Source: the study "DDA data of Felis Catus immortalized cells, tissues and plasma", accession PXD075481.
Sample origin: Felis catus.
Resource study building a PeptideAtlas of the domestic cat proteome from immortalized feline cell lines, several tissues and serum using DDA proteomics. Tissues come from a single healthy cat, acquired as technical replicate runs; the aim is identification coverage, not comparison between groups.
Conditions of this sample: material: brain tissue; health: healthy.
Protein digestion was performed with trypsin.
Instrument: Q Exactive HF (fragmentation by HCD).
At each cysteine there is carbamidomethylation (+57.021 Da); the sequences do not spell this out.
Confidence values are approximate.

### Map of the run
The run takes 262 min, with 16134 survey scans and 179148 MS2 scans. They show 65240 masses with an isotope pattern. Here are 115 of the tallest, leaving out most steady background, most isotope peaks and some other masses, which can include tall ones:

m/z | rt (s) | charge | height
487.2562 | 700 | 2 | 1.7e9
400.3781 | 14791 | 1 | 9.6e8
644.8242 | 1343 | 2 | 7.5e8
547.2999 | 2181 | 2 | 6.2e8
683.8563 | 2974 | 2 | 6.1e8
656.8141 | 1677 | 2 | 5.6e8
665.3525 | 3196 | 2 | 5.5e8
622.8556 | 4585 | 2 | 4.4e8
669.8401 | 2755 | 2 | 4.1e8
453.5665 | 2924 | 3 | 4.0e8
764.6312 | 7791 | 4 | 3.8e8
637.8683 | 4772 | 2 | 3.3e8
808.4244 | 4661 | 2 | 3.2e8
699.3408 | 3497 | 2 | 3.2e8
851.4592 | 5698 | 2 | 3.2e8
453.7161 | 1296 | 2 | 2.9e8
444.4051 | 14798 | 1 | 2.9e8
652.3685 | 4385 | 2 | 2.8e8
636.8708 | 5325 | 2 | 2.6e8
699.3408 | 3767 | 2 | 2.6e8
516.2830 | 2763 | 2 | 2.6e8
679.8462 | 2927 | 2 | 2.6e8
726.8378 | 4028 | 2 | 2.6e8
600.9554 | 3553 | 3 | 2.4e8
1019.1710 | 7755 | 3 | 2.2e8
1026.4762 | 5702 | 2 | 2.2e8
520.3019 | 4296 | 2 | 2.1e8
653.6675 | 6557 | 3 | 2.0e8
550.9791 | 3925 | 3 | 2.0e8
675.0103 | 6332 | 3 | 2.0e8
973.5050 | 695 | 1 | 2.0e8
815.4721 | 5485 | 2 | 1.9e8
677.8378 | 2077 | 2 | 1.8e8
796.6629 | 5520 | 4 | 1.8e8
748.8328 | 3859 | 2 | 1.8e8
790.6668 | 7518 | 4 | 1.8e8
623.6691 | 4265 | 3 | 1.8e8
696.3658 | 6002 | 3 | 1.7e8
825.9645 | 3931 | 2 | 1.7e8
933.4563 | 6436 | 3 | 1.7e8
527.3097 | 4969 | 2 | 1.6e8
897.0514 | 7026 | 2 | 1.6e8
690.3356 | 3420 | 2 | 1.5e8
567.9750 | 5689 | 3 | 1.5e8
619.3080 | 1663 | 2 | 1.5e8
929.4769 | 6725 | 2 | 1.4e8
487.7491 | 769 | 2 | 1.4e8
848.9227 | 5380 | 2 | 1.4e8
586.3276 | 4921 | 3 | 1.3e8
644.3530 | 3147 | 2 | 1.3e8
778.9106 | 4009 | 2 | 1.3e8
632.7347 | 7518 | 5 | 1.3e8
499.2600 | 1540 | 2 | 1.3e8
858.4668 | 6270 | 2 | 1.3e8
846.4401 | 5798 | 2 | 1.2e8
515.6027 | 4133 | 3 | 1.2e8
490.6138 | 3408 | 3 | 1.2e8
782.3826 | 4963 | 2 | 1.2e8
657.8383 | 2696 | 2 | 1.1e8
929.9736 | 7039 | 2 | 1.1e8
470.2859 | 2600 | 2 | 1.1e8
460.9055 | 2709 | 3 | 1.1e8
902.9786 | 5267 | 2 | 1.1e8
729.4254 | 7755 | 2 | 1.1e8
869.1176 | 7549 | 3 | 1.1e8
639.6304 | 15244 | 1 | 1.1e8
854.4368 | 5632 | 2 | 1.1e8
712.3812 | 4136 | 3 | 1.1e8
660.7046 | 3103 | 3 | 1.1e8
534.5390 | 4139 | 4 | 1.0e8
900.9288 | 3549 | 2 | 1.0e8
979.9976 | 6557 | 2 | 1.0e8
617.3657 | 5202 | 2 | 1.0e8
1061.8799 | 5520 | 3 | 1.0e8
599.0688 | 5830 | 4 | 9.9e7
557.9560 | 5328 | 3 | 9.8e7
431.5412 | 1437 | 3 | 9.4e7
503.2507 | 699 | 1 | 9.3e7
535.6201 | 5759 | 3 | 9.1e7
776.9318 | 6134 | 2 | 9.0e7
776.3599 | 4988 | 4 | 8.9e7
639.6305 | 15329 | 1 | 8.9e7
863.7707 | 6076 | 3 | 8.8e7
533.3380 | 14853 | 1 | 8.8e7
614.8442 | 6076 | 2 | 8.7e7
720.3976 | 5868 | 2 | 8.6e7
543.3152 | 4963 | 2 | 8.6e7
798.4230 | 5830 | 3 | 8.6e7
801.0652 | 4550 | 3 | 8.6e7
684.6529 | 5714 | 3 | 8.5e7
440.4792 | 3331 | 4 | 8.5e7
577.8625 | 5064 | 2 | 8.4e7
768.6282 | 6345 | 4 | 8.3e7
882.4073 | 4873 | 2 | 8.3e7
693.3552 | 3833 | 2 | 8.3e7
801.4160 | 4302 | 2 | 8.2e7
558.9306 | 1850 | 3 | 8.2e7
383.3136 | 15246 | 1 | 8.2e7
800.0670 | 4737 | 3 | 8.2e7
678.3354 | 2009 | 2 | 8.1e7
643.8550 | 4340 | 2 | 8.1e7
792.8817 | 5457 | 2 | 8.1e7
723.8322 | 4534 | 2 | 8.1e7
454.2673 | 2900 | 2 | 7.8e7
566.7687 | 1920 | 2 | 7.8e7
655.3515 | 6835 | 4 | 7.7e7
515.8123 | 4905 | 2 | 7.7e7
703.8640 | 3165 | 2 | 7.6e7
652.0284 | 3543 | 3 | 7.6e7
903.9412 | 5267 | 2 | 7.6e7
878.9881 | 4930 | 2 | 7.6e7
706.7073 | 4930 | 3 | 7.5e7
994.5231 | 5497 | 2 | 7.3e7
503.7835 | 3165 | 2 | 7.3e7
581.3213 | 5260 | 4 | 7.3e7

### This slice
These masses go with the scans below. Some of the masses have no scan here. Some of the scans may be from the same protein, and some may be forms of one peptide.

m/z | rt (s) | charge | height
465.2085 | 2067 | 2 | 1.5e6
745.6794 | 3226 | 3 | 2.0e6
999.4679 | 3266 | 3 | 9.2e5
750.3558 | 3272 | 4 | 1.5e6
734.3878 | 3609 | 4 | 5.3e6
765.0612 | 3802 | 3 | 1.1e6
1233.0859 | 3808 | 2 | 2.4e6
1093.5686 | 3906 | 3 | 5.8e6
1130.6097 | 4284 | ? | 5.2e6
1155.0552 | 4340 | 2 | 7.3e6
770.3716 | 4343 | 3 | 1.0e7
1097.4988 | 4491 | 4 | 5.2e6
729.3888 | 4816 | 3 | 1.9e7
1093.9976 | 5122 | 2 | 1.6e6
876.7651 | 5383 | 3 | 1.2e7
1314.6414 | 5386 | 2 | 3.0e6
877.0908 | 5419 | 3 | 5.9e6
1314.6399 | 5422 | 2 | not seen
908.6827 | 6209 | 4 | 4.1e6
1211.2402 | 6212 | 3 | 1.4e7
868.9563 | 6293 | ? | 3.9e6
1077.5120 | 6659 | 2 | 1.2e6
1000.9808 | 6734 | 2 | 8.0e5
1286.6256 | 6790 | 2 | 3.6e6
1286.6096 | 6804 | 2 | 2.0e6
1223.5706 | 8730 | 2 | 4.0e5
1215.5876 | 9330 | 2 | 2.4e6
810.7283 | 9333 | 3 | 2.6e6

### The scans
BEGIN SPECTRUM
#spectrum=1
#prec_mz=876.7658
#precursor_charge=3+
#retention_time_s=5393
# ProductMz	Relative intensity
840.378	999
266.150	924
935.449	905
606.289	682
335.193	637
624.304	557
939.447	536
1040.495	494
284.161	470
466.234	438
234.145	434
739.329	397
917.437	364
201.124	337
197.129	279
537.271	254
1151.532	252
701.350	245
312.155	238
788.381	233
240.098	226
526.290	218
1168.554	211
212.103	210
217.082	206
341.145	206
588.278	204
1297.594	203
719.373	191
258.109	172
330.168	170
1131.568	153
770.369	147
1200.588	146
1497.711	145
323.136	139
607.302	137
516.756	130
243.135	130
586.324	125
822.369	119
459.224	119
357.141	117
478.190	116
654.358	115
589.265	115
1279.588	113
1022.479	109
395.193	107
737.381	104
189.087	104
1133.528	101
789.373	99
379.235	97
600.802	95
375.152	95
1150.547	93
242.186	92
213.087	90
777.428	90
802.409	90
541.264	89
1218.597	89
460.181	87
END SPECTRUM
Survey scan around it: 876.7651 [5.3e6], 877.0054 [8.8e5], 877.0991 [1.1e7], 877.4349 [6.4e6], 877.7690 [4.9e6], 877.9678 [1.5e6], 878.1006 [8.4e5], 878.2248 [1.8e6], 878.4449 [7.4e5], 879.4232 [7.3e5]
Fragment assignments: y2 (234.145), y3 (335.193), y4 (466.234), y5 (537.271), y6 (624.304), y7 (739.329), y8 (840.378), y9 (939.447), y10 (1040.495), y11 (1168.554), y12 (1297.594), y14 (1497.711), b2 (217.082), b3 (330.168), b5 (586.324), b6 (701.350), b7 (788.381), b8 (935.449), b9²⁺ (516.756), b10 (1131.568), b11 (1218.597), y6-H2O (606.289), y8-H2O (822.369), y10-H2O (1022.479), y11-H2O (1150.547), y11-NH3 (1151.532), y12-H2O (1279.588), b3-H2O (312.155), b7-H2O (770.369), b8-H2O (917.437), b8-H2O²⁺ (459.224), b11-H2O (1200.588), b11-H2O²⁺ (600.802), a2 (189.087), internal PV (197.129), internal SL (201.124), internal EQ-H2O (240.098), internal LK (242.186), internal LE (243.135), internal EQ (258.109), internal PVS-H2O (266.150), internal PVS (284.161), internal TDSA (375.152), internal PVSLE (526.290)
Rank 1: DTLKQDSFPVSLEQTVTDSAMTSK
Posterior probability: 0.99

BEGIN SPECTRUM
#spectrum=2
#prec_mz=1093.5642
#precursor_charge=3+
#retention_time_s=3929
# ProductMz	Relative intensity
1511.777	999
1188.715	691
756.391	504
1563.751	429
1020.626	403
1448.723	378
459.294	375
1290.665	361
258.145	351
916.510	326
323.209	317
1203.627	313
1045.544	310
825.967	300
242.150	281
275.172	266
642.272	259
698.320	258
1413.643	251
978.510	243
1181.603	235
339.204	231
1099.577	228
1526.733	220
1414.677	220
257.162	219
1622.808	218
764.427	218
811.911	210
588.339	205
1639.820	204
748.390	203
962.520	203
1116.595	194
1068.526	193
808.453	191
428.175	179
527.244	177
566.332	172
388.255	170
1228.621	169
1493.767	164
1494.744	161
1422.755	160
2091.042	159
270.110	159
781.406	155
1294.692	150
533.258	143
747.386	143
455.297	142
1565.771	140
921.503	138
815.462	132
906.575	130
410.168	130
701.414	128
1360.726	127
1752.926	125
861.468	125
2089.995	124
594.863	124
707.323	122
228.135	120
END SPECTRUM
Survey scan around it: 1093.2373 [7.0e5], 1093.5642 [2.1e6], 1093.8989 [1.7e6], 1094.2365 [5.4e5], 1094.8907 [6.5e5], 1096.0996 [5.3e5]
Fragment assignments: y2 (275.172), y4 (533.258), y6 (748.390), y7 (861.468), y8 (962.520), y9 (1099.577), y10 (1228.621), y13 (1511.777), y13²⁺ (756.391), y15 (1752.926), y26³⁺ (978.510), b7 (781.406), b13 (1413.643), b13²⁺ (707.323), b14 (1526.733), b15 (1639.820), y2-H2O (257.162), y2-NH3 (258.145), y13-H2O (1493.767), y13-NH3 (1494.744), y13-H2O²⁺ (747.386), y14-NH3²⁺ (811.911), b13-H2O²⁺ (698.320), internal PPK (323.209), internal IQP (339.204)
Rank 1: ESEPPKLTDEETGIIQPSVEHTLSKEEQK
Posterior probability: 0.90

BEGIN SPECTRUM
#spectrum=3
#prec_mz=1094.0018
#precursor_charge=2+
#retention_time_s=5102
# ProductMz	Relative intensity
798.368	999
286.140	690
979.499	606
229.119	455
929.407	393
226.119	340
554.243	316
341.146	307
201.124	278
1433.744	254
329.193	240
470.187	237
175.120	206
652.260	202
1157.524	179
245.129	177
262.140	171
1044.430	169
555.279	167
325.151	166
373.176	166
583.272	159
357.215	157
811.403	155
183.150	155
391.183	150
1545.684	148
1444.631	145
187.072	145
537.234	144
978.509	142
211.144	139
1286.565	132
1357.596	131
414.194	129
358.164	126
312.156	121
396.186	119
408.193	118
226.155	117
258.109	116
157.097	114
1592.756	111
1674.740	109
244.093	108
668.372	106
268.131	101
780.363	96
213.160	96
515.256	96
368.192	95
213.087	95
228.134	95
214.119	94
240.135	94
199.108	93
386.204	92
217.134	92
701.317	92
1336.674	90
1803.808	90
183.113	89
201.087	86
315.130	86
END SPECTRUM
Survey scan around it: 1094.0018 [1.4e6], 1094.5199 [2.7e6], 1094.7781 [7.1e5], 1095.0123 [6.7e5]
Fragment assignments: y2 (262.140), y3 (391.183), y4 (554.243), y5 (701.317), y6 (798.368), y7 (929.407), y8 (1044.430), y9 (1157.524), y10 (1286.565), y11 (1357.596), y12 (1444.631), y13 (1545.684), y14 (1674.740), b2 (229.119), b3 (286.140), y3-H2O (373.176), y6-H2O (780.363), b3-H2O (268.131), a2 (201.124), internal GV (157.097), internal EG (187.072), internal AE (201.087), internal GVG (214.119), internal PF-CO (217.134), internal VGA (228.134), internal PF (245.129), internal GAE (258.109), internal ELD (358.164), internal PFY (408.193), internal PFYE (537.234), internal PFYED (652.260)
Rank 1: VEGVGAETSAELDMPFYEDK
Posterior probability: 0.99

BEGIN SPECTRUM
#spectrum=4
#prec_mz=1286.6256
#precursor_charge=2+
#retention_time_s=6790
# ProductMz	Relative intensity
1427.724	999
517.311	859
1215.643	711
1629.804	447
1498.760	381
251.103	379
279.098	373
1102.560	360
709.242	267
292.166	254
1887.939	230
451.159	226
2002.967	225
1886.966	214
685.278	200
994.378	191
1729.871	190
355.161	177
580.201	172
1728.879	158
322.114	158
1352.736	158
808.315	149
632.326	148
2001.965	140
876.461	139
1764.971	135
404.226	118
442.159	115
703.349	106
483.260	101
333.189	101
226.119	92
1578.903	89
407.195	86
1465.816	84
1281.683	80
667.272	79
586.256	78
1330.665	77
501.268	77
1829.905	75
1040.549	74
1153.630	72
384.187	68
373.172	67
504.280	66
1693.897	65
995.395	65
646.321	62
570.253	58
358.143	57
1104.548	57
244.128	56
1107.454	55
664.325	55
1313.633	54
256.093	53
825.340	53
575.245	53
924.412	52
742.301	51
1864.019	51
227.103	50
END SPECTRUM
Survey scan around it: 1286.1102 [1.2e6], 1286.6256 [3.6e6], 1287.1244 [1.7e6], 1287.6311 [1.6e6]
Fragment assignments: y3 (333.189), y4 (404.226), y5 (517.311), y8 (876.461), y10 (1102.560), y11 (1215.643), y12 (1330.665), y13 (1427.724), y14 (1498.760), y15 (1629.804), y16 (1728.879), y17 (1829.905), y19 (2001.965), b2 (279.098), b3 (442.159), b4 (570.253), b5 (685.278), b6 (742.301), y12-NH3 (1313.633), b5-H2O (667.272), b7-H2O (825.340), b8-H2O (924.412), a2 (251.103), internal PE (227.103), internal KN(deam) (244.128), internal YK (292.166), internal PEM (358.143), internal N(deam)GTV (373.172), internal YKN(deam) (407.195), internal PEMLD (586.256), y16 13C (1729.871), y19 13C (2002.967)
Rank 1: DYYKN(deam)GTVMAPDLPEMLDLAGTR via the M+1 peak
Posterior probability: 0.90

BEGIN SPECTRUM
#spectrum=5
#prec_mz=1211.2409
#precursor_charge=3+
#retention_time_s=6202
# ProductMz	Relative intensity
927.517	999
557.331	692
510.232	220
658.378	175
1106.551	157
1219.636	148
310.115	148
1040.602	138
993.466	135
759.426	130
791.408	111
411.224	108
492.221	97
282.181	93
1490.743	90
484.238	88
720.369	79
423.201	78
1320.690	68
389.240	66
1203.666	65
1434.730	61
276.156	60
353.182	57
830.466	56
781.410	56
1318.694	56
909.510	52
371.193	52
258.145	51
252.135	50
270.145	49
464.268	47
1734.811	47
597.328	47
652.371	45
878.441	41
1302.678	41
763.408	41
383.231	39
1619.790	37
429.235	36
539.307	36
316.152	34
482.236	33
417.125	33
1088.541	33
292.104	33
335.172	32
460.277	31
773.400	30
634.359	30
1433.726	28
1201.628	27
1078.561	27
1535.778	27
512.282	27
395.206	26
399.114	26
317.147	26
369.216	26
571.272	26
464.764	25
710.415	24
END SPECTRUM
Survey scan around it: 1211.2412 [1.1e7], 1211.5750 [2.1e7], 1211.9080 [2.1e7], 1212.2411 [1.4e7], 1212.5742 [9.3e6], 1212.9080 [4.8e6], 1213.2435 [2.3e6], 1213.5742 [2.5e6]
Fragment assignments: y2 (276.156), y3 (389.240), y4 (460.277), y5 (557.331), y6 (658.378), y7 (759.426), y8 (830.466), y9 (927.517), y10 (1040.602), y11 (1203.666), y12 (1318.694), y13 (1433.726), y14 (1490.743), y15 (1619.790), y16 (1734.811), b3 (310.115), b4 (423.201), b5 (510.232), b7 (720.369), b8 (791.408), b9 (878.441), b10 (993.466), b11 (1106.551), b12 (1219.636), b13 (1320.690), b14 (1434.730), b15 (1535.778), y2-H2O (258.145), y9-H2O (909.510), b3-H2O (292.104), b5-H2O (492.221), b8-H2O (773.400), b11-H2O (1088.541), b12-H2O (1201.628), b13-H2O (1302.678), a4 (395.206), a5 (482.236), a8 (763.408), a11 (1078.561), internal PAT-H2O (252.135), internal PAT (270.145), internal PLA (282.181), internal DLS (316.152), internal TNT (317.147), internal SPLA (369.216), internal PATT (371.193), internal LPAT (383.231), internal PALE (411.224), internal DEGD (417.125), internal SDIL (429.235), internal PLASD (484.238), internal PLASDI (597.328)
Rank 1: GHDLSPLASDILTNTSGSMDEGDDYLPATTPALEK
Posterior probability: 0.99

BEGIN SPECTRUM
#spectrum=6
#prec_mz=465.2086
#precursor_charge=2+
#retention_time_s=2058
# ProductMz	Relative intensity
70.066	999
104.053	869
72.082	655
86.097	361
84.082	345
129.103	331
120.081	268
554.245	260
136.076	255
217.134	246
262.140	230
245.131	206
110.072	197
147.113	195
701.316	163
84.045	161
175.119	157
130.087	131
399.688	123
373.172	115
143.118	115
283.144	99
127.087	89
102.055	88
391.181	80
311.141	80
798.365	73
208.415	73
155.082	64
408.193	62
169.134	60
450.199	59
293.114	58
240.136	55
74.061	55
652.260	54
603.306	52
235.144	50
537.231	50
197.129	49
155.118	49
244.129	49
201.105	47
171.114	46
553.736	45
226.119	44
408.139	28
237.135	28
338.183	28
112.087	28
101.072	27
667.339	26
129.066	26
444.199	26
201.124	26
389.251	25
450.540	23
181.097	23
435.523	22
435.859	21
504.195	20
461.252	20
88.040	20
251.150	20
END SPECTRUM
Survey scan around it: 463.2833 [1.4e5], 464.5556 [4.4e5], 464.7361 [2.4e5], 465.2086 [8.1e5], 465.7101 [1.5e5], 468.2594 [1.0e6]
Relative to scan 3, this peptide measures about 1257.59 Da lighter. The peaks in common include scan 3's y2, y3, y4, y5 and y6.
Fragment assignments: y1 (147.113), y2 (262.140), y3 (391.181), y4 (554.245), y5 (701.316), y6 (798.365), y6²⁺ (399.688), y1-H2O (129.103), y1-NH3 (130.087), y2-H2O (244.129), y3-H2O (373.172), a2 (201.105), internal PF-CO (217.134), internal PF (245.131), internal FY-CO (283.144), internal YE (293.114), internal FY (311.141), internal YED (408.139), internal PFY (408.193), internal PFYE (537.231), internal PFYED (652.260), imm P (70.066), imm E-H2O (84.045), imm K-NH3 (84.082), imm D (88.040), imm E (102.055), imm M (104.053), imm F (120.081), imm Y (136.076)
Rank 1: MPFYEDK
Posterior probability: 0.99

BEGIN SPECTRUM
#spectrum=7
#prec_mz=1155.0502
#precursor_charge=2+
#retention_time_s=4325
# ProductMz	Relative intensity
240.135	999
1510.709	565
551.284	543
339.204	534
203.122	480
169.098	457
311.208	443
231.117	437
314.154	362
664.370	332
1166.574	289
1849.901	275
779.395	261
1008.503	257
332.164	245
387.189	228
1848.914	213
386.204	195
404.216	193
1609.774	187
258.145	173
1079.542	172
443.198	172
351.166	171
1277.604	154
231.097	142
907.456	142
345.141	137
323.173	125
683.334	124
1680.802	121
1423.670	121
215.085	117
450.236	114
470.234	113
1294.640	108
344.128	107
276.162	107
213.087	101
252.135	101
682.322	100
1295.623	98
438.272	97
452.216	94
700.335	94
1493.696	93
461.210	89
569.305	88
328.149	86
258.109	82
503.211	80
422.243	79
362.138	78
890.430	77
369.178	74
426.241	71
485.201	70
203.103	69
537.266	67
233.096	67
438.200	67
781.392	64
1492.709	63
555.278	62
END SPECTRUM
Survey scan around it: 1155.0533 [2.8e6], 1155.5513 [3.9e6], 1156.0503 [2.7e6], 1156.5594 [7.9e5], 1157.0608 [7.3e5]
Fragment assignments: y3 (404.216), y4 (551.284), y5 (664.370), y6 (779.395), y7 (907.456), y8 (1008.503), y9 (1079.542), y10 (1166.574), y11 (1294.640), y12 (1423.670), y13 (1510.709), y14 (1609.774), y15 (1680.802), y17 (1848.914), b2 (231.117), b3 (332.164), b4 (461.210), b7 (700.335), y2-H2O (258.145), y3-H2O (386.204), y3-NH3 (387.189), y7-NH3 (890.430), y11-NH3 (1277.604), y13-H2O (1492.709), y13-NH3 (1493.696), b3-H2O (314.154), b4-H2O (443.198), b7-H2O (682.322), b8-H2O (781.392), a2 (203.122), internal PA (169.098), internal TE-CO (203.103), internal TE-H2O (213.087), internal MT-H2O (215.085), internal TE (231.097), internal MT (233.096), internal PAA (240.135), internal EQ (258.109), internal TEP (328.149), internal PAAV (339.204), internal MTE-H2O (344.128), internal SEQ (345.141), internal MTE (362.138), internal EPAA (369.178), internal PAAVSE (555.278)
Rank 1: VMTEPAAVSEQSATQDLFQEK
Posterior probability: 0.99

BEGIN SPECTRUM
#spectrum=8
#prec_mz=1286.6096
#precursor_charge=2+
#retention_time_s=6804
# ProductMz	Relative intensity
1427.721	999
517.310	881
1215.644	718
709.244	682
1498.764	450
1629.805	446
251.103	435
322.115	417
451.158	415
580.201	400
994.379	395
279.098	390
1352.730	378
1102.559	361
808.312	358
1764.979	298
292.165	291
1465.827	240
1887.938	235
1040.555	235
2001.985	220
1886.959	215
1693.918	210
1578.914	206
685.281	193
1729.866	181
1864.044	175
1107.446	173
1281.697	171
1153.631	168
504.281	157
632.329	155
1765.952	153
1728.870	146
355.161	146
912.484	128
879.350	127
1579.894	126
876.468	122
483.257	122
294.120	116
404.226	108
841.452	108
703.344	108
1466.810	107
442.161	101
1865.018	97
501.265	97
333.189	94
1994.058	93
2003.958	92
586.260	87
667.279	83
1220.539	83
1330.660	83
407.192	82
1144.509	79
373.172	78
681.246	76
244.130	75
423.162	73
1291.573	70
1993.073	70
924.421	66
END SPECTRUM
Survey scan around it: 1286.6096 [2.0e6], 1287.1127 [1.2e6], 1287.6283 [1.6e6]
Fragment assignments: y3 (333.189), y4 (404.226), y5 (517.310), y8 (876.468), y10 (1102.559), y11 (1215.644), y12 (1330.660), y13 (1427.721), y14 (1498.764), y15 (1629.805), y16 (1728.870), y18 (1886.959), y19 (2001.985), b2 (279.098), b3 (442.161), b5 (685.281), b10 (1144.509), b5-H2O (667.279), b8-H2O (924.421), a2 (251.103), internal KN(deam) (244.130), internal YK (292.165), internal N(deam)GTV (373.172), internal YKN(deam) (407.192), internal PEMLD (586.260), y16 13C (1729.866)
Rank 1: DYYKN(deam)GTVMAPDLPEMLDLAGTR via the M+1 peak
Posterior probability: 0.90

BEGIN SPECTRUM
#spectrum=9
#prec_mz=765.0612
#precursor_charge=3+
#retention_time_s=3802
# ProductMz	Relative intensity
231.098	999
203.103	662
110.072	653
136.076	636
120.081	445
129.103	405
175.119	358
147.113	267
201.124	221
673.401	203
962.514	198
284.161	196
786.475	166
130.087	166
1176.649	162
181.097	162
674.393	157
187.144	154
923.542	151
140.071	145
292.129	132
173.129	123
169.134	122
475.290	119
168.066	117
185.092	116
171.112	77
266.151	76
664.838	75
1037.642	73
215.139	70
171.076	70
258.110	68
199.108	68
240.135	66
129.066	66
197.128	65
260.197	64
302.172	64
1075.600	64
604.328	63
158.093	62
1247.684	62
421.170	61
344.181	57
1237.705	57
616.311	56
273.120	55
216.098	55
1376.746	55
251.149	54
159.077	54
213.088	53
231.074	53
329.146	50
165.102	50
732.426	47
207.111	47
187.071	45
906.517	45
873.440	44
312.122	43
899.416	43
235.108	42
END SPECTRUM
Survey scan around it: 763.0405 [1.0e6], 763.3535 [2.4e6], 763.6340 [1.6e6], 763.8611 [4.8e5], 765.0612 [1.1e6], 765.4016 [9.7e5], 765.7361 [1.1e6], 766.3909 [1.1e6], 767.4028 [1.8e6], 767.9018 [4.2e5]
Fragment assignments: y1 (147.113), y2 (260.197), y4 (475.290), y5 (604.328), y6 (732.426), y8 (962.514), y9 (1075.600), y10 (1176.649), y11 (1247.684), b2 (231.098), b3 (344.181), y1-H2O (129.103), y1-NH3 (130.087), b2-H2O (213.088), a2 (203.103), internal SGQ (273.120), internal IST-H2O (284.161), internal IST (302.172), internal QEA (329.146)
Rank 1: TEISTLSGQEATLTEKESQLK
Posterior probability: 0.99

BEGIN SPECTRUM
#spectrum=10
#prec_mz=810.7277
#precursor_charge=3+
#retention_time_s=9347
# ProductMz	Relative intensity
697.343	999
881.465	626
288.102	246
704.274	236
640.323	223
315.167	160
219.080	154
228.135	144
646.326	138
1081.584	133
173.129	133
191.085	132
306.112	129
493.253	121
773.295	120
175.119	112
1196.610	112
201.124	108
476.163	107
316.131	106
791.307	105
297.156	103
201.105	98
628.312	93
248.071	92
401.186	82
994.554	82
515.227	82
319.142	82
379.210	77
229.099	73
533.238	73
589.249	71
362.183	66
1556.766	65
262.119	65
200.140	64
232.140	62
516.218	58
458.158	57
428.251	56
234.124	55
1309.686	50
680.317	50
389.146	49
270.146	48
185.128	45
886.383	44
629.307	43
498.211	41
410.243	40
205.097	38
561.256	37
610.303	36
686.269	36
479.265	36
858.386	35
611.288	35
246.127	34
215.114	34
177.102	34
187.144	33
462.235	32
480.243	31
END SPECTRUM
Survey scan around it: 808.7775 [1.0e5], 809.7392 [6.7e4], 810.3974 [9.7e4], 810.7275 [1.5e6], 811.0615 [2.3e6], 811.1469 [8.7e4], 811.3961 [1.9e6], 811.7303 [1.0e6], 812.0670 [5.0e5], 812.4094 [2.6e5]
Fragment assignments: y1 (175.119), y2 (232.140), y3 (379.210), y4 (493.253), y5 (640.323), y6 (697.343), y8 (881.465), y9 (994.554), y10 (1081.584), y11 (1196.610), y12 (1309.686), y14 (1556.766), b2 (219.080), b3 (306.112), b5 (533.238), b6 (646.326), y2-NH3 (215.114), y3-NH3 (362.183), y6-NH3 (680.317), b3-H2O (288.102), b4-H2O (401.186), b5-H2O (515.227), b5-NH3 (516.218), b6-H2O (628.312), a2 (191.085), internal SI-CO (173.129), internal GF-CO (177.102), internal IA (185.128), internal IN-CO (200.140), internal PM-CO (201.105), internal SI (201.124), internal GF (205.097), internal IN (228.135), internal PM (229.099), internal FN-CO (234.124), internal SC (248.071), internal FN (262.119), internal SIN-H2O (297.156), internal SIN (315.167), internal PMS (316.131), internal GFN (319.142), internal SINL (428.251), internal PMSC (476.163), internal PMSCL (589.249), internal PMSCLD (704.274)
Rank 1: SMSINLPMSCLDSIALGFNFGR
Posterior probability: 0.99

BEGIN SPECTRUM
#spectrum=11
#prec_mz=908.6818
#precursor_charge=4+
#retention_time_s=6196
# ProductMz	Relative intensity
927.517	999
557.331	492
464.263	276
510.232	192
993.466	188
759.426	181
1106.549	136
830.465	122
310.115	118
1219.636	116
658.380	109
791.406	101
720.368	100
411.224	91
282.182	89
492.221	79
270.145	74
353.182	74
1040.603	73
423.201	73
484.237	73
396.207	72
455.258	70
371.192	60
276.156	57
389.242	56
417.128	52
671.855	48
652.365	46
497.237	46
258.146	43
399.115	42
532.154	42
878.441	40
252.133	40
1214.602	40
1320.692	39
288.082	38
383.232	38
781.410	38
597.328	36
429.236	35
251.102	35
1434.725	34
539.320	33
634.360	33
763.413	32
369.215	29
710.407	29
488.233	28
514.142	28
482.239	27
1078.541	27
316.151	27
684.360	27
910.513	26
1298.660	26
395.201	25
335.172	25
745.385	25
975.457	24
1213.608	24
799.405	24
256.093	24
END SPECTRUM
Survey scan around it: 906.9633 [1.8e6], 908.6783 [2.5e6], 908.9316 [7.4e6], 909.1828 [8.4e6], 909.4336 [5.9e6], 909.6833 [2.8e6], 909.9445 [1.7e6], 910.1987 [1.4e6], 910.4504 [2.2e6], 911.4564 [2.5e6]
The same neutral mass as scan 5, in a different charge state and at about the same time. Shared peaks include scan 5's y2, y3, y5, y6, y7, y8, y9 and y10.
Fragment assignments: y2 (276.156), y3 (389.242), y5 (557.331), y6 (658.380), y7 (759.426), y8 (830.465), y9 (927.517), y9²⁺ (464.263), y10 (1040.603), b3 (310.115), b4 (423.201), b5 (510.232), b7 (720.368), b8 (791.406), b8²⁺ (396.207), b9 (878.441), b10 (993.466), b10²⁺ (497.237), b11 (1106.549), b12 (1219.636), b13 (1320.692), b14 (1434.725), y2-H2O (258.146), y5-H2O (539.320), y9-H2O²⁺ (455.258), b5-H2O (492.221), b10-H2O (975.457), b10-H2O²⁺ (488.233), a5 (482.239), a8 (763.413), internal PAT-H2O (252.133), internal PAT (270.145), internal PLA (282.182), internal GDD (288.082), internal DLS (316.151), internal SPLA (369.215), internal PATT (371.192), internal LPAT (383.232), internal PALE (411.224), internal DEGD (417.128), internal SDIL (429.236), internal PLASDI (597.328)
Rank 1: GHDLSPLASDILTNTSGSMDEGDDYLPATTPALEK
Posterior probability: 0.99

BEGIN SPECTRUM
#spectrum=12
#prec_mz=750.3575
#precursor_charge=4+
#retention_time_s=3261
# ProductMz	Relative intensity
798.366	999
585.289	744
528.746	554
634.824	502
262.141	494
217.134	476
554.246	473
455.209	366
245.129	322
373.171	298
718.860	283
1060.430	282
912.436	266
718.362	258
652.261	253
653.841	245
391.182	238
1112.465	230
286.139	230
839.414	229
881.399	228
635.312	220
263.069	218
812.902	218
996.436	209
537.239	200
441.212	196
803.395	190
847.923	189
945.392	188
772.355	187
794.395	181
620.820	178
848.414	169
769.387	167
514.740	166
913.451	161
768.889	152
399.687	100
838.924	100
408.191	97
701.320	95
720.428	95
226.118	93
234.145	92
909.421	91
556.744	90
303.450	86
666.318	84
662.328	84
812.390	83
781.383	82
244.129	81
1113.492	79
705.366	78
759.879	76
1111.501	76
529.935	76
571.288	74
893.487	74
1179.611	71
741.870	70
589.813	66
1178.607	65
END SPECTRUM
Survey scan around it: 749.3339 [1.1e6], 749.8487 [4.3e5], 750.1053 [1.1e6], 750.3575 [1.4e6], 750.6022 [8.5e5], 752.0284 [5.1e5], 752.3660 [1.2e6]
Fragment assignments: y2 (262.141), y3 (391.182), y4 (554.246), y5 (701.320), y6 (798.366), y6²⁺ (399.687), y7 (945.392), y8 (1060.430), b3 (286.139), b6 (666.318), b8 (893.487), b11 (1178.607), b11²⁺ (589.813), b13²⁺ (653.841), b14²⁺ (718.362), b15²⁺ (768.889), b16²⁺ (812.390), b17²⁺ (847.923), b18²⁺ (912.436), y2-H2O (244.129), y3-H2O (373.171), y7-CH4SO (881.399), y8-CH4SO (996.436), b15-H2O²⁺ (759.879), b16-H2O²⁺ (803.395), b17-H2O²⁺ (838.924), b17-NH3²⁺ (839.414), internal PF-CO (217.134), internal PF (245.129), internal DM(ox) (263.069), internal PFY (408.191), internal PFYED (652.261), b14²⁺ 13C (718.860), b15²⁺ 13C (769.387), b11 13C (1179.611)
Rank 1: VADKDHKVEGVGAETSAELDM(ox)PFYEDK via the M+2 peak
Posterior probability: 0.99

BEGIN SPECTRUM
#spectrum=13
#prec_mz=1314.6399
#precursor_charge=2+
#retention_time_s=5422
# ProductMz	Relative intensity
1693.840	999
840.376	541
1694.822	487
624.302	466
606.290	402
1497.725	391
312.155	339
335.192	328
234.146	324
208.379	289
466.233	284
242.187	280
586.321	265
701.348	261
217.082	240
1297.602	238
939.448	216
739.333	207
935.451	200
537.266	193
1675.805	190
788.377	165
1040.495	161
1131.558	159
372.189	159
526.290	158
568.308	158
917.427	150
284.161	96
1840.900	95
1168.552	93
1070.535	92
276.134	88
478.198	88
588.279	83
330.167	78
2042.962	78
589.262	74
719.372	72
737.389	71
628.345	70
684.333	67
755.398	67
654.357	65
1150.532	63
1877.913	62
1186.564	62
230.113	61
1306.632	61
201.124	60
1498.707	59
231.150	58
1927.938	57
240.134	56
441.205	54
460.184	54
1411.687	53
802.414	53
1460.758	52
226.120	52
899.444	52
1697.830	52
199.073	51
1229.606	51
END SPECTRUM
The same neutral mass as scan 1, at another charge and at about the same time. Shared peaks include that scan's y6, y7, y8, y9, y10, y11, y12 and y14.
Fragment assignments: y2 (234.146), y3 (335.192), y4 (466.233), y5 (537.266), y6 (624.302), y7 (739.333), y8 (840.376), y9 (939.448), y10 (1040.495), y11 (1168.552), y12 (1297.602), y14 (1497.725), y16 (1693.840), y17 (1840.900), y18 (1927.938), y19 (2042.962), b2 (217.082), b3 (330.167), b5 (586.321), b6 (701.348), b7 (788.377), b8 (935.451), b10 (1131.558), y6-H2O (606.290), y11-H2O (1150.532), y16-H2O (1675.805), b2-H2O (199.073), b3-H2O (312.155), b5-H2O (568.308), b6-NH3 (684.333), b8-H2O (917.427), internal SL (201.124), internal QT (230.113), internal LK (242.187), internal PVS (284.161), internal KQD (372.189), internal QDSF (478.198), internal PVSLE (526.290)
Rank 1: DTLKQDSFPVSLEQTVTDSAMTSK
Posterior probability: 0.99

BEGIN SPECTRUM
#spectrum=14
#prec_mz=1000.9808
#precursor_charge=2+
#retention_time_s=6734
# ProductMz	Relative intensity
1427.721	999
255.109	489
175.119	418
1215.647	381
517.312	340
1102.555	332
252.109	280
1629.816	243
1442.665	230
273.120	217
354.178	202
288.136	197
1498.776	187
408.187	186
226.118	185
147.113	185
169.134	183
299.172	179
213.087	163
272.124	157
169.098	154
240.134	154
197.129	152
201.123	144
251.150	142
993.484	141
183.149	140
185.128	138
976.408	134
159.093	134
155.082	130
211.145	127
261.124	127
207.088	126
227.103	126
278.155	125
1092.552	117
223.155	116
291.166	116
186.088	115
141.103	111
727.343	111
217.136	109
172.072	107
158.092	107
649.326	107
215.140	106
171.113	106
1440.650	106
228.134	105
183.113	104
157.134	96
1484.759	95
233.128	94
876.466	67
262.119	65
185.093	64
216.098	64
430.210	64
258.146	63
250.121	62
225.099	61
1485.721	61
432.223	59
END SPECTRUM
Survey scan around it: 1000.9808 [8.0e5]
Fragment assignments: y1 (175.119), y5 (517.312), y8 (876.466), y10 (1102.555), y11 (1215.647), y13 (1427.721), y14 (1498.776), y15 (1629.816), b2 (172.072), b3 (273.120), y1-NH3 (158.092), b3-H2O (255.109), b4-H2O (354.178), internal GTV-H2O (240.134), internal GTV (258.146)
Rank 1: NGTVMAPDLPEMLDLAGTR
Posterior probability: 0.99

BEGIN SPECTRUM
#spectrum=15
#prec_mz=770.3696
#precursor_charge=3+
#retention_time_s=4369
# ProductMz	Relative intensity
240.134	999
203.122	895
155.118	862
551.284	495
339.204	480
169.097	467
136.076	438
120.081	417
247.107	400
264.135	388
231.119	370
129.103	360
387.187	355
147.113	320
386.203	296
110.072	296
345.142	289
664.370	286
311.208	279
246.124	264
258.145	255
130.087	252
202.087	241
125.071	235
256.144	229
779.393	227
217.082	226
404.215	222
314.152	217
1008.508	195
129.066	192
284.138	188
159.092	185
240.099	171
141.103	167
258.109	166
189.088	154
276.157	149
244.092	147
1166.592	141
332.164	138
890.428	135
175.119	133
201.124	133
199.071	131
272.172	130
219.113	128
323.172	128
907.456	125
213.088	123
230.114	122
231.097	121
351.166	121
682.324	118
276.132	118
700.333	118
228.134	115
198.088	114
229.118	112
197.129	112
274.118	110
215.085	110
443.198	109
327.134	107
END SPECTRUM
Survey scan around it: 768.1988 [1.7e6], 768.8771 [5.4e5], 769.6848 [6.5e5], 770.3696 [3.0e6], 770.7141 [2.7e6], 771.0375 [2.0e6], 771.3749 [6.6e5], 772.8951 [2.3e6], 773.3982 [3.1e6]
Same neutral mass as scan 7, at another charge. The peaks in common include that scan's b3, b7, y3, y4, y5, y6, y7 and y8.
Fragment assignments: y1 (147.113), y2 (276.157), y3 (404.215), y4 (551.284), y5 (664.370), y6 (779.393), y7 (907.456), y8 (1008.508), b2 (231.119), b3 (332.164), b7 (700.333), y1-H2O (129.103), y1-NH3 (130.087), y2-H2O (258.145), y3-H2O (386.203), y3-NH3 (387.187), y7-NH3 (890.428), b3-H2O (314.152), b4-H2O (443.198), b7-H2O (682.324), a2 (203.122), internal PAA (240.134), internal SEQ-H2O (327.134), internal PAAV (339.204), internal SEQ (345.142), imm F (120.081)
Rank 1: VMTEPAAVSEQSATQDLFQEK
Posterior probability: 0.99

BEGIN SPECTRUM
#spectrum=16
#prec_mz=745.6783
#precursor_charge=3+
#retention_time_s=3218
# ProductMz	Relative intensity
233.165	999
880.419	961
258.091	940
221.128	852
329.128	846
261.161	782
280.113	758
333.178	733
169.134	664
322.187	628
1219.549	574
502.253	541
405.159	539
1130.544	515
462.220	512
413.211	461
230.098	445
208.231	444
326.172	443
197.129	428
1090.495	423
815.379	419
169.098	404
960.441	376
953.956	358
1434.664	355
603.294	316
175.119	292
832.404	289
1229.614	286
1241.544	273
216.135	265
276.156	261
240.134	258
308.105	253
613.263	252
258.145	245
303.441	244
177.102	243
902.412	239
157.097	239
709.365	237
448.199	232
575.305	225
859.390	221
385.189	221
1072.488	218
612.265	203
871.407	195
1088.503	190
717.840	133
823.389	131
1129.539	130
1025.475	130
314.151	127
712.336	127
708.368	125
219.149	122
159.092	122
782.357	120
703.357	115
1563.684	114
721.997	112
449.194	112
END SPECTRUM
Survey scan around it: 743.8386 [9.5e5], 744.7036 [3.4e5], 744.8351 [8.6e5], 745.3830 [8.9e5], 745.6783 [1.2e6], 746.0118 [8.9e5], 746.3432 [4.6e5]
Fragment assignments: y2 (276.156), y3 (333.178), y4 (462.220), y5 (575.305), y6 (703.357), y7 (832.404), y9 (1090.495), y10 (1219.549), y12 (1434.664), y12²⁺ (717.840), y13²⁺ (782.357), y15²⁺ (880.419), y16²⁺ (953.956), y18³⁺ (721.997), b2 (169.098), b3 (329.128), y2-H2O (258.145), y7-NH3 (815.379), y9-H2O (1072.488), y14-NH3²⁺ (823.389), y15-H2O²⁺ (871.407), internal PVE (326.172), internal PCF (405.159)
Rank 1: APCFPVESKEEEEQIEGEK
Posterior probability: 0.99

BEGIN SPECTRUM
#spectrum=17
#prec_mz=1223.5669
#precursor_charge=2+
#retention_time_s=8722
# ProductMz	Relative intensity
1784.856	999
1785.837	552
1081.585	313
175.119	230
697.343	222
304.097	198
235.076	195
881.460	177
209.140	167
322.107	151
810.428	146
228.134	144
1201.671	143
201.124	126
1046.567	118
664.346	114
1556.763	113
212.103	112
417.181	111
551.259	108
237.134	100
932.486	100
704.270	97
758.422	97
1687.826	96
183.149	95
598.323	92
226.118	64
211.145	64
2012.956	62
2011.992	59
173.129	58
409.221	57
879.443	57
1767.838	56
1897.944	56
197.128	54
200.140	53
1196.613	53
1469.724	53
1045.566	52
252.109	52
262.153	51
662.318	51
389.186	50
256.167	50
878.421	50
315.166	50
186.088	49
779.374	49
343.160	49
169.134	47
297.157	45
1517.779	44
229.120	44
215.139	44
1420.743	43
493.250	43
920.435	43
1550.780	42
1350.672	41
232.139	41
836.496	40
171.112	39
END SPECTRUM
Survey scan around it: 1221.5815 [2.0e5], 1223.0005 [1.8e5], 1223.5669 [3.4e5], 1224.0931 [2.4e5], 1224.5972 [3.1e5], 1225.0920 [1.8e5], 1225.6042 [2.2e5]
Against scan 10, this peptide measures about 15.96 Da heavier. The peaks in common include scan 10's y1, y2, y4, y6, y8, y10, y11 and y14.
Fragment assignments: y1 (175.119), y2 (232.139), y4 (493.250), y6 (697.343), y7 (810.428), y8 (881.460), y10 (1081.585), y11 (1196.613), y13 (1469.724), y14 (1556.763), y15 (1687.826), y16 (1784.856), y17 (1897.944), y18 (2011.992), b2 (235.076), b3 (322.107), b6 (662.318), y16-NH3 (1767.838), b3-H2O (304.097), b4-H2O (417.181), b6-CH4SO (598.323), internal LG (171.112), internal SI-CO (173.129), internal LP-CO (183.149), internal IN-CO (200.140), internal SI (201.124), internal LP (211.145), internal IN (228.134), internal LD (229.120), internal SIN-H2O (297.157), internal SIN (315.166)
Rank 1: SM(ox)SINLPMSCLDSIALGFNFGR
Posterior probability: 0.99

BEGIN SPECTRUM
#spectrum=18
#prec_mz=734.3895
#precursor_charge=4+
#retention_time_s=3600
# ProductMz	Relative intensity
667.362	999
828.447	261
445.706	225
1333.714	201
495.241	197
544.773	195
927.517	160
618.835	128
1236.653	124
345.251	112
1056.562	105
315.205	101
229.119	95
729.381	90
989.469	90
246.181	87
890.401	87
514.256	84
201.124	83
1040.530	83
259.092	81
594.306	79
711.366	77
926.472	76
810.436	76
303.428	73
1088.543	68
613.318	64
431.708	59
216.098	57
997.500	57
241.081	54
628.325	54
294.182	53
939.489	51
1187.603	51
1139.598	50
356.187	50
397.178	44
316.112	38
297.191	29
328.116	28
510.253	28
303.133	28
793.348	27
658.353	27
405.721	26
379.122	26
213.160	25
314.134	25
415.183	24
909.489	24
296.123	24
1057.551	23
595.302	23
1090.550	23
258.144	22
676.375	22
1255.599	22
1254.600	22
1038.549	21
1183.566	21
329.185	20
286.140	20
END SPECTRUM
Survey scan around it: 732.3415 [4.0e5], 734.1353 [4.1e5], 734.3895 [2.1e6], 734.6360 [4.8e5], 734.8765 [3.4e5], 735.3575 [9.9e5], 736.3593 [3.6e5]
Fragment assignments: y2 (246.181), y3 (345.251), y8 (939.489), y9 (1040.530), y10 (1139.598), y11 (1236.653), y11²⁺ (618.835), y12 (1333.714), y12²⁺ (667.362), b3 (315.205), b6 (628.325), b7 (729.381), b8 (828.447), b9 (927.517), b10 (1056.562), y12-H2O²⁺ (658.353), b3-H2O (297.191), b7-H2O (711.366), b7-H2O²⁺ (356.187), b8-H2O (810.436), b8-H2O²⁺ (405.721), b10-H2O (1038.549), b12-NH3 (1255.599), internal TV (201.124), internal SAG (216.098), internal VE (229.119), internal EE-H2O (241.081), internal EE (259.092), internal PPV (294.182), internal PSE-H2O (296.123), internal PSE (314.134), internal SAGL (329.185), internal PSET (415.183), internal PSETV (514.256), internal PSETVV (613.318)
Rank 1: KSVPSETVVEESSAGLPPVTDENHVVVK via the M+1 peak
Posterior probability: 0.90

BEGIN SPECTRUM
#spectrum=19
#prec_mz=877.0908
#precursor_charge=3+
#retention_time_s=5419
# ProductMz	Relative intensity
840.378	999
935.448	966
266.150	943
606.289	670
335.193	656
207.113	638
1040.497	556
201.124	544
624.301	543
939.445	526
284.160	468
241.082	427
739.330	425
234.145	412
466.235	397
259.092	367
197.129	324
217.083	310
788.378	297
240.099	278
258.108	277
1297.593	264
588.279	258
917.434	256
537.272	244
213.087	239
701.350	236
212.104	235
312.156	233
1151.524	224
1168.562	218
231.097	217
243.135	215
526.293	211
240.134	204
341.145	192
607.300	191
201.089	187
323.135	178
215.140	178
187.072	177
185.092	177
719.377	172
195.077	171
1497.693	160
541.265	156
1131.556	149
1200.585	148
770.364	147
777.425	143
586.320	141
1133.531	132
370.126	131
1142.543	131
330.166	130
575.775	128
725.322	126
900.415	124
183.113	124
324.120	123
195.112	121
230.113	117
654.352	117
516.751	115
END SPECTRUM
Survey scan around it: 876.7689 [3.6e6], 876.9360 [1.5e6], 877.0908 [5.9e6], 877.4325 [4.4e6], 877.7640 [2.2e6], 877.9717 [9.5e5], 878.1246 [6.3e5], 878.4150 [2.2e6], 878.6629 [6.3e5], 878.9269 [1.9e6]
Fragment assignments: y2 (234.145), y3 (335.193), y4 (466.235), y5 (537.272), y6 (624.301), y7 (739.330), y8 (840.378), y9 (939.445), y10 (1040.497), y11 (1168.562), y12 (1297.593), y14 (1497.693), b2 (217.083), b3 (330.166), b5 (586.320), b6 (701.350), b7 (788.378), b8 (935.448), b9²⁺ (516.751), b10 (1131.556), y6-H2O (606.289), y11-NH3 (1151.524), y11-H2O²⁺ (575.775), b3-H2O (312.156), b7-H2O (770.364), b8-H2O (917.434), b11-H2O (1200.585), internal SL-H2O (183.113), internal PV (197.129), internal SL (201.124), internal QT-H2O (212.104), internal TL (215.140), internal QT (230.113), internal EQ-H2O (240.099), internal LE (243.135), internal EQ (258.108), internal PVS-H2O (266.150), internal PVS (284.160)
Rank 1: DTLKQDSFPVSLEQTVTDSAMTSK via the M+1 peak
Posterior probability: 0.90

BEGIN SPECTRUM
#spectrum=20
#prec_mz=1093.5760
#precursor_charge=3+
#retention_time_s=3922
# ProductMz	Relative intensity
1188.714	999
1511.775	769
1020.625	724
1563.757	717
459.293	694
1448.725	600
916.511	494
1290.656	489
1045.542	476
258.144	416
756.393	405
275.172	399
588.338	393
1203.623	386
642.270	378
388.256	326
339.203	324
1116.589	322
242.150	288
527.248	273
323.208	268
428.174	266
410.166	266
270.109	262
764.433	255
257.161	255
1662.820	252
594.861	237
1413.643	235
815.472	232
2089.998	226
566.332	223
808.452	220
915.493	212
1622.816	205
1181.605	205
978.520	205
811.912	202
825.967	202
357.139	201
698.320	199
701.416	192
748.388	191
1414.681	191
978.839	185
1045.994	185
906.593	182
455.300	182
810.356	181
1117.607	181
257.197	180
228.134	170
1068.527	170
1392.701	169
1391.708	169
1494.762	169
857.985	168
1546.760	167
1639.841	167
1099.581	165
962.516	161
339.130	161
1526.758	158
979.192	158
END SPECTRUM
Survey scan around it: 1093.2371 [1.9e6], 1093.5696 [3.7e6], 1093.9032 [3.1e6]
Same precursor as scan 2 and at about the same time. Shared peaks include scan 2's b13, y2, y6, y8, y9, y13 and y13²⁺.
Fragment assignments: y2 (275.172), y6 (748.388), y8 (962.516), y9 (1099.581), y13 (1511.775), y13²⁺ (756.393), y14 (1639.841), b13 (1413.643), y2-H2O (257.161), y2-NH3 (258.144), y13-NH3 (1494.762), y14-NH3 (1622.816), y14-NH3²⁺ (811.912), b13-H2O²⁺ (698.320), internal PPK (323.208), internal IQP (339.203)
Rank 1: ESEPPKLTDEETGIIQPSVEHTLSKEEQK
Posterior probability: 0.90

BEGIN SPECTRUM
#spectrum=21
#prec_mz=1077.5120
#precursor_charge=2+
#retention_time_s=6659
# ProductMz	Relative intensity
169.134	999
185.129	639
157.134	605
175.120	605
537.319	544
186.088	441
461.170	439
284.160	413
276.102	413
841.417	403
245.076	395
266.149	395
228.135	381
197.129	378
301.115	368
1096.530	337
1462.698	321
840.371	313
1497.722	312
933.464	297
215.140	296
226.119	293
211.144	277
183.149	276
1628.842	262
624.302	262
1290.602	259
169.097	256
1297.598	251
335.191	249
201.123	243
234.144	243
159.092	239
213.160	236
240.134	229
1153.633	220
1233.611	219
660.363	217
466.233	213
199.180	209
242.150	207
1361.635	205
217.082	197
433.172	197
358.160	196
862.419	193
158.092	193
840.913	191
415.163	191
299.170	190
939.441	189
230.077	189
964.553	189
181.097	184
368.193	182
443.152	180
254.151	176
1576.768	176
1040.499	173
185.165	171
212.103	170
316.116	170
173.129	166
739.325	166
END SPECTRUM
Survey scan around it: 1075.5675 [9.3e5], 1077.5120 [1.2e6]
Against scan 13, the neutral mass is about 474.26 Da lighter. Shared peaks include that scan's y4, y6, y7, y8, y9, y10, y12 and y14.
Fragment assignments: y2 (234.144), y3 (335.191), y4 (466.233), y6 (624.302), y7 (739.325), y8 (840.371), y9 (939.441), y10 (1040.499), y12 (1297.598), y14 (1497.722), b4 (461.170), b4-H2O (443.152), a4 (433.172)
Rank 1: (pyro)-QDSFPVSLEQTVTDSAMTSK
Posterior probability: 0.99

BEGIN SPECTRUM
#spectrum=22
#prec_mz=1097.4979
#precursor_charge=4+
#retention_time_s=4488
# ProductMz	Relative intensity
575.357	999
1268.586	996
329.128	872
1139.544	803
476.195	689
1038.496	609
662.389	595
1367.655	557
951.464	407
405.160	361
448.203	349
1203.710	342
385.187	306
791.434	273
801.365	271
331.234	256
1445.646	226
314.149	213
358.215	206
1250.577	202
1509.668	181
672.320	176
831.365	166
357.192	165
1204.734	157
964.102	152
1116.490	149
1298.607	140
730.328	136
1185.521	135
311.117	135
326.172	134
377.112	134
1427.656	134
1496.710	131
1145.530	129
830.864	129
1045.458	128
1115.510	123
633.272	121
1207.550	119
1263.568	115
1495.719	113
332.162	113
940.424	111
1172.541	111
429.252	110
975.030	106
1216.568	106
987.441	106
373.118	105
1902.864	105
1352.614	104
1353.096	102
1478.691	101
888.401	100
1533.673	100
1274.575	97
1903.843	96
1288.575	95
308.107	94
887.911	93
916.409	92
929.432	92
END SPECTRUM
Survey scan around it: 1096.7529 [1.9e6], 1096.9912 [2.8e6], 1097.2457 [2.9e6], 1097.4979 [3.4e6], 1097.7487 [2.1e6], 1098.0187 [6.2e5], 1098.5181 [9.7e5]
Fragment assignments: y3 (331.234), y5 (575.357), y6 (662.389), y7 (791.434), y8 (951.464), y9 (1038.496), y10 (1139.544), y11 (1268.586), y12 (1367.655), y13 (1495.719), b3 (329.128), b4 (476.195), b6 (672.320), b7 (801.365), b8 (888.401), b10 (1145.530), b11 (1274.575), b14²⁺ (831.365), b15²⁺ (887.911), b16 (1903.843), b18²⁺ (1045.458), b23²⁺ (1288.575), b24²⁺ (1353.096), b25³⁺ (940.424), b26²⁺ (1445.646), b26³⁺ (964.102), b27²⁺ (1509.668), b30³⁺ (1116.490), y11-H2O (1250.577), y13-NH3 (1478.691), b3-H2O (311.117), a4 (448.203), internal CF (308.107), internal NAQ (314.149), internal PVE (326.172), internal SPF (332.162), internal PFL (358.215), internal SCE (377.112), internal PCF (405.160), internal PFLA (429.252), internal PCFPVE (730.328), y13 13C (1496.710)
Rank 1: APCFPVESKEEEEQ(deam)IEGEKATGEENAQVETSCESPFLAK via the M+2 peak
Posterior probability: 0.75
Competing matches: APCFPVESKEEEEQIEGEKATGEEN(deam)AQVETSCESPFLAK via the M+2 peak (0.15)

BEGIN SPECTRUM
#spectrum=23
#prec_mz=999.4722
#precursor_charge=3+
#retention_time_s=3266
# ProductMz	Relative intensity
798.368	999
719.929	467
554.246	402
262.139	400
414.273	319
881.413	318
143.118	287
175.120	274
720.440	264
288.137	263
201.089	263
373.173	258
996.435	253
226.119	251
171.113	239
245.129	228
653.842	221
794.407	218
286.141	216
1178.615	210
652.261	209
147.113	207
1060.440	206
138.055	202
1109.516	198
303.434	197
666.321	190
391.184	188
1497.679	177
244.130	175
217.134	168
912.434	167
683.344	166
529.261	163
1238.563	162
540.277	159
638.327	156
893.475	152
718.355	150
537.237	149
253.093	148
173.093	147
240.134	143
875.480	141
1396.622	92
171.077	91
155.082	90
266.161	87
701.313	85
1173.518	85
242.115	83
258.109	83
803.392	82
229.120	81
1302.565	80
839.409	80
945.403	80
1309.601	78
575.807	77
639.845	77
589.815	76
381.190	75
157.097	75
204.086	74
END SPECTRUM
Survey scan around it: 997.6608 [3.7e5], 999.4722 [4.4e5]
Relative to scan 3, this peptide measures about 809.41 Da heavier. Recurring here: scan 3's y2, y3, y4, y5 and y6.
Fragment assignments: y1 (147.113), y2 (262.139), y3 (391.184), y4 (554.246), y5 (701.313), y6 (798.368), y7 (945.403), y8 (1060.440), y9 (1173.518), y10 (1302.565), b2 (171.113), b3 (286.141), b5 (529.261), b6 (666.321), b7 (794.407), b8 (893.475), b10²⁺ (540.277), b11 (1178.615), b11²⁺ (589.815), b13²⁺ (653.842), b14²⁺ (718.355), b18²⁺ (912.434), y2-H2O (244.130), y3-H2O (373.173), y8-CH4SO (996.435), y9-CH4SO (1109.516), y10-CH4SO (1238.563), y11-CH4SO (1309.601), y12-CH4SO (1396.622), y13-CH4SO (1497.679), b8-H2O (875.480), b16-H2O²⁺ (803.392), b17-NH3²⁺ (839.409), a2 (143.118), a6 (638.327), internal GV (157.097), internal AE-CO (173.093), internal AE (201.089), internal PF-CO (217.134), internal VE (229.120), internal PF (245.129), internal DH (253.093), internal GAE (258.109), internal HK (266.161), internal KDH (381.190), internal PFYE (537.237), internal PFYED (652.261)
Rank 1: VADKDHKVEGVGAETSAELDM(ox)PFYEDK
Posterior probability: 0.99

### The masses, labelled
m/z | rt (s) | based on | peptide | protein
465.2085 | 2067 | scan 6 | MPFYEDK | MAP2
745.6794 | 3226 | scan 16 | APCFPVESKEEEEQIEGEK | MAP2
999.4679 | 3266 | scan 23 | VADKDHKVEGVGAETSAELDM(ox)PFYEDK | MAP2
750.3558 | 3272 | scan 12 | VADKDHKVEGVGAETSAELDM(ox)PFYEDK via the M+2 peak | MAP2
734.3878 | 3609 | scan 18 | KSVPSETVVEESSAGLPPVTDENHVVVK via the M+1 peak | MAP2
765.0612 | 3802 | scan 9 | TEISTLSGQEATLTEKESQLK | MAP2
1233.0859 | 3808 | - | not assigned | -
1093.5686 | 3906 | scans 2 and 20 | ESEPPKLTDEETGIIQPSVEHTLSKEEQK | MAP2
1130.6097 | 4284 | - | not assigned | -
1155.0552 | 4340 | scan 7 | VMTEPAAVSEQSATQDLFQEK | MAP2
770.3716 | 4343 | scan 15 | VMTEPAAVSEQSATQDLFQEK | MAP2
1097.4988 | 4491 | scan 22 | APCFPVESKEEEEQ(deam)IEGEKATGEENAQVETSCESPFLAK via the M+2 peak (uncertain) | MAP2
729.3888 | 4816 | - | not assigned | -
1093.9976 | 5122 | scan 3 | VEGVGAETSAELDMPFYEDK | MAP2
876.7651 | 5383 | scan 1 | DTLKQDSFPVSLEQTVTDSAMTSK | MAP2
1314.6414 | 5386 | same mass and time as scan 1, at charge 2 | DTLKQDSFPVSLEQTVTDSAMTSK | MAP2
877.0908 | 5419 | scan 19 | DTLKQDSFPVSLEQTVTDSAMTSK via the M+1 peak | MAP2
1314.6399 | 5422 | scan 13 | DTLKQDSFPVSLEQTVTDSAMTSK | MAP2
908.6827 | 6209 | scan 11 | GHDLSPLASDILTNTSGSMDEGDDYLPATTPALEK | MAP2
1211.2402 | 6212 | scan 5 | GHDLSPLASDILTNTSGSMDEGDDYLPATTPALEK | MAP2
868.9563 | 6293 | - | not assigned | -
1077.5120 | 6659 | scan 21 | (pyro)-QDSFPVSLEQTVTDSAMTSK | MAP2
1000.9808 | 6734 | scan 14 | NGTVMAPDLPEMLDLAGTR | MAP2
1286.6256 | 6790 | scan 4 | DYYKN(deam)GTVMAPDLPEMLDLAGTR via the M+1 peak | MAP2
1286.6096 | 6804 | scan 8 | DYYKN(deam)GTVMAPDLPEMLDLAGTR via the M+1 peak | MAP2
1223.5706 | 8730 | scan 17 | SM(ox)SINLPMSCLDSIALGFNFGR | MAP2
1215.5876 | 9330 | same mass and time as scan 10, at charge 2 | SMSINLPMSCLDSIALGFNFGR | MAP2
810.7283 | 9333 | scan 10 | SMSINLPMSCLDSIALGFNFGR | MAP2

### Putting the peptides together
- Scans 1, 2, 3, 4, 5, 6, 7, 8, 9, 10, 11, 12, 13, 14, 15, 16, 17, 18, 19, 20, 21, 22 and 23: 15 peptides of Microtubule-associated protein (MAP2, A0ABI7YUH5). These scans cover residues 586-606, 622-650, 657-680, 685-732, 865-983 and 999-1026 of its 2001 residues.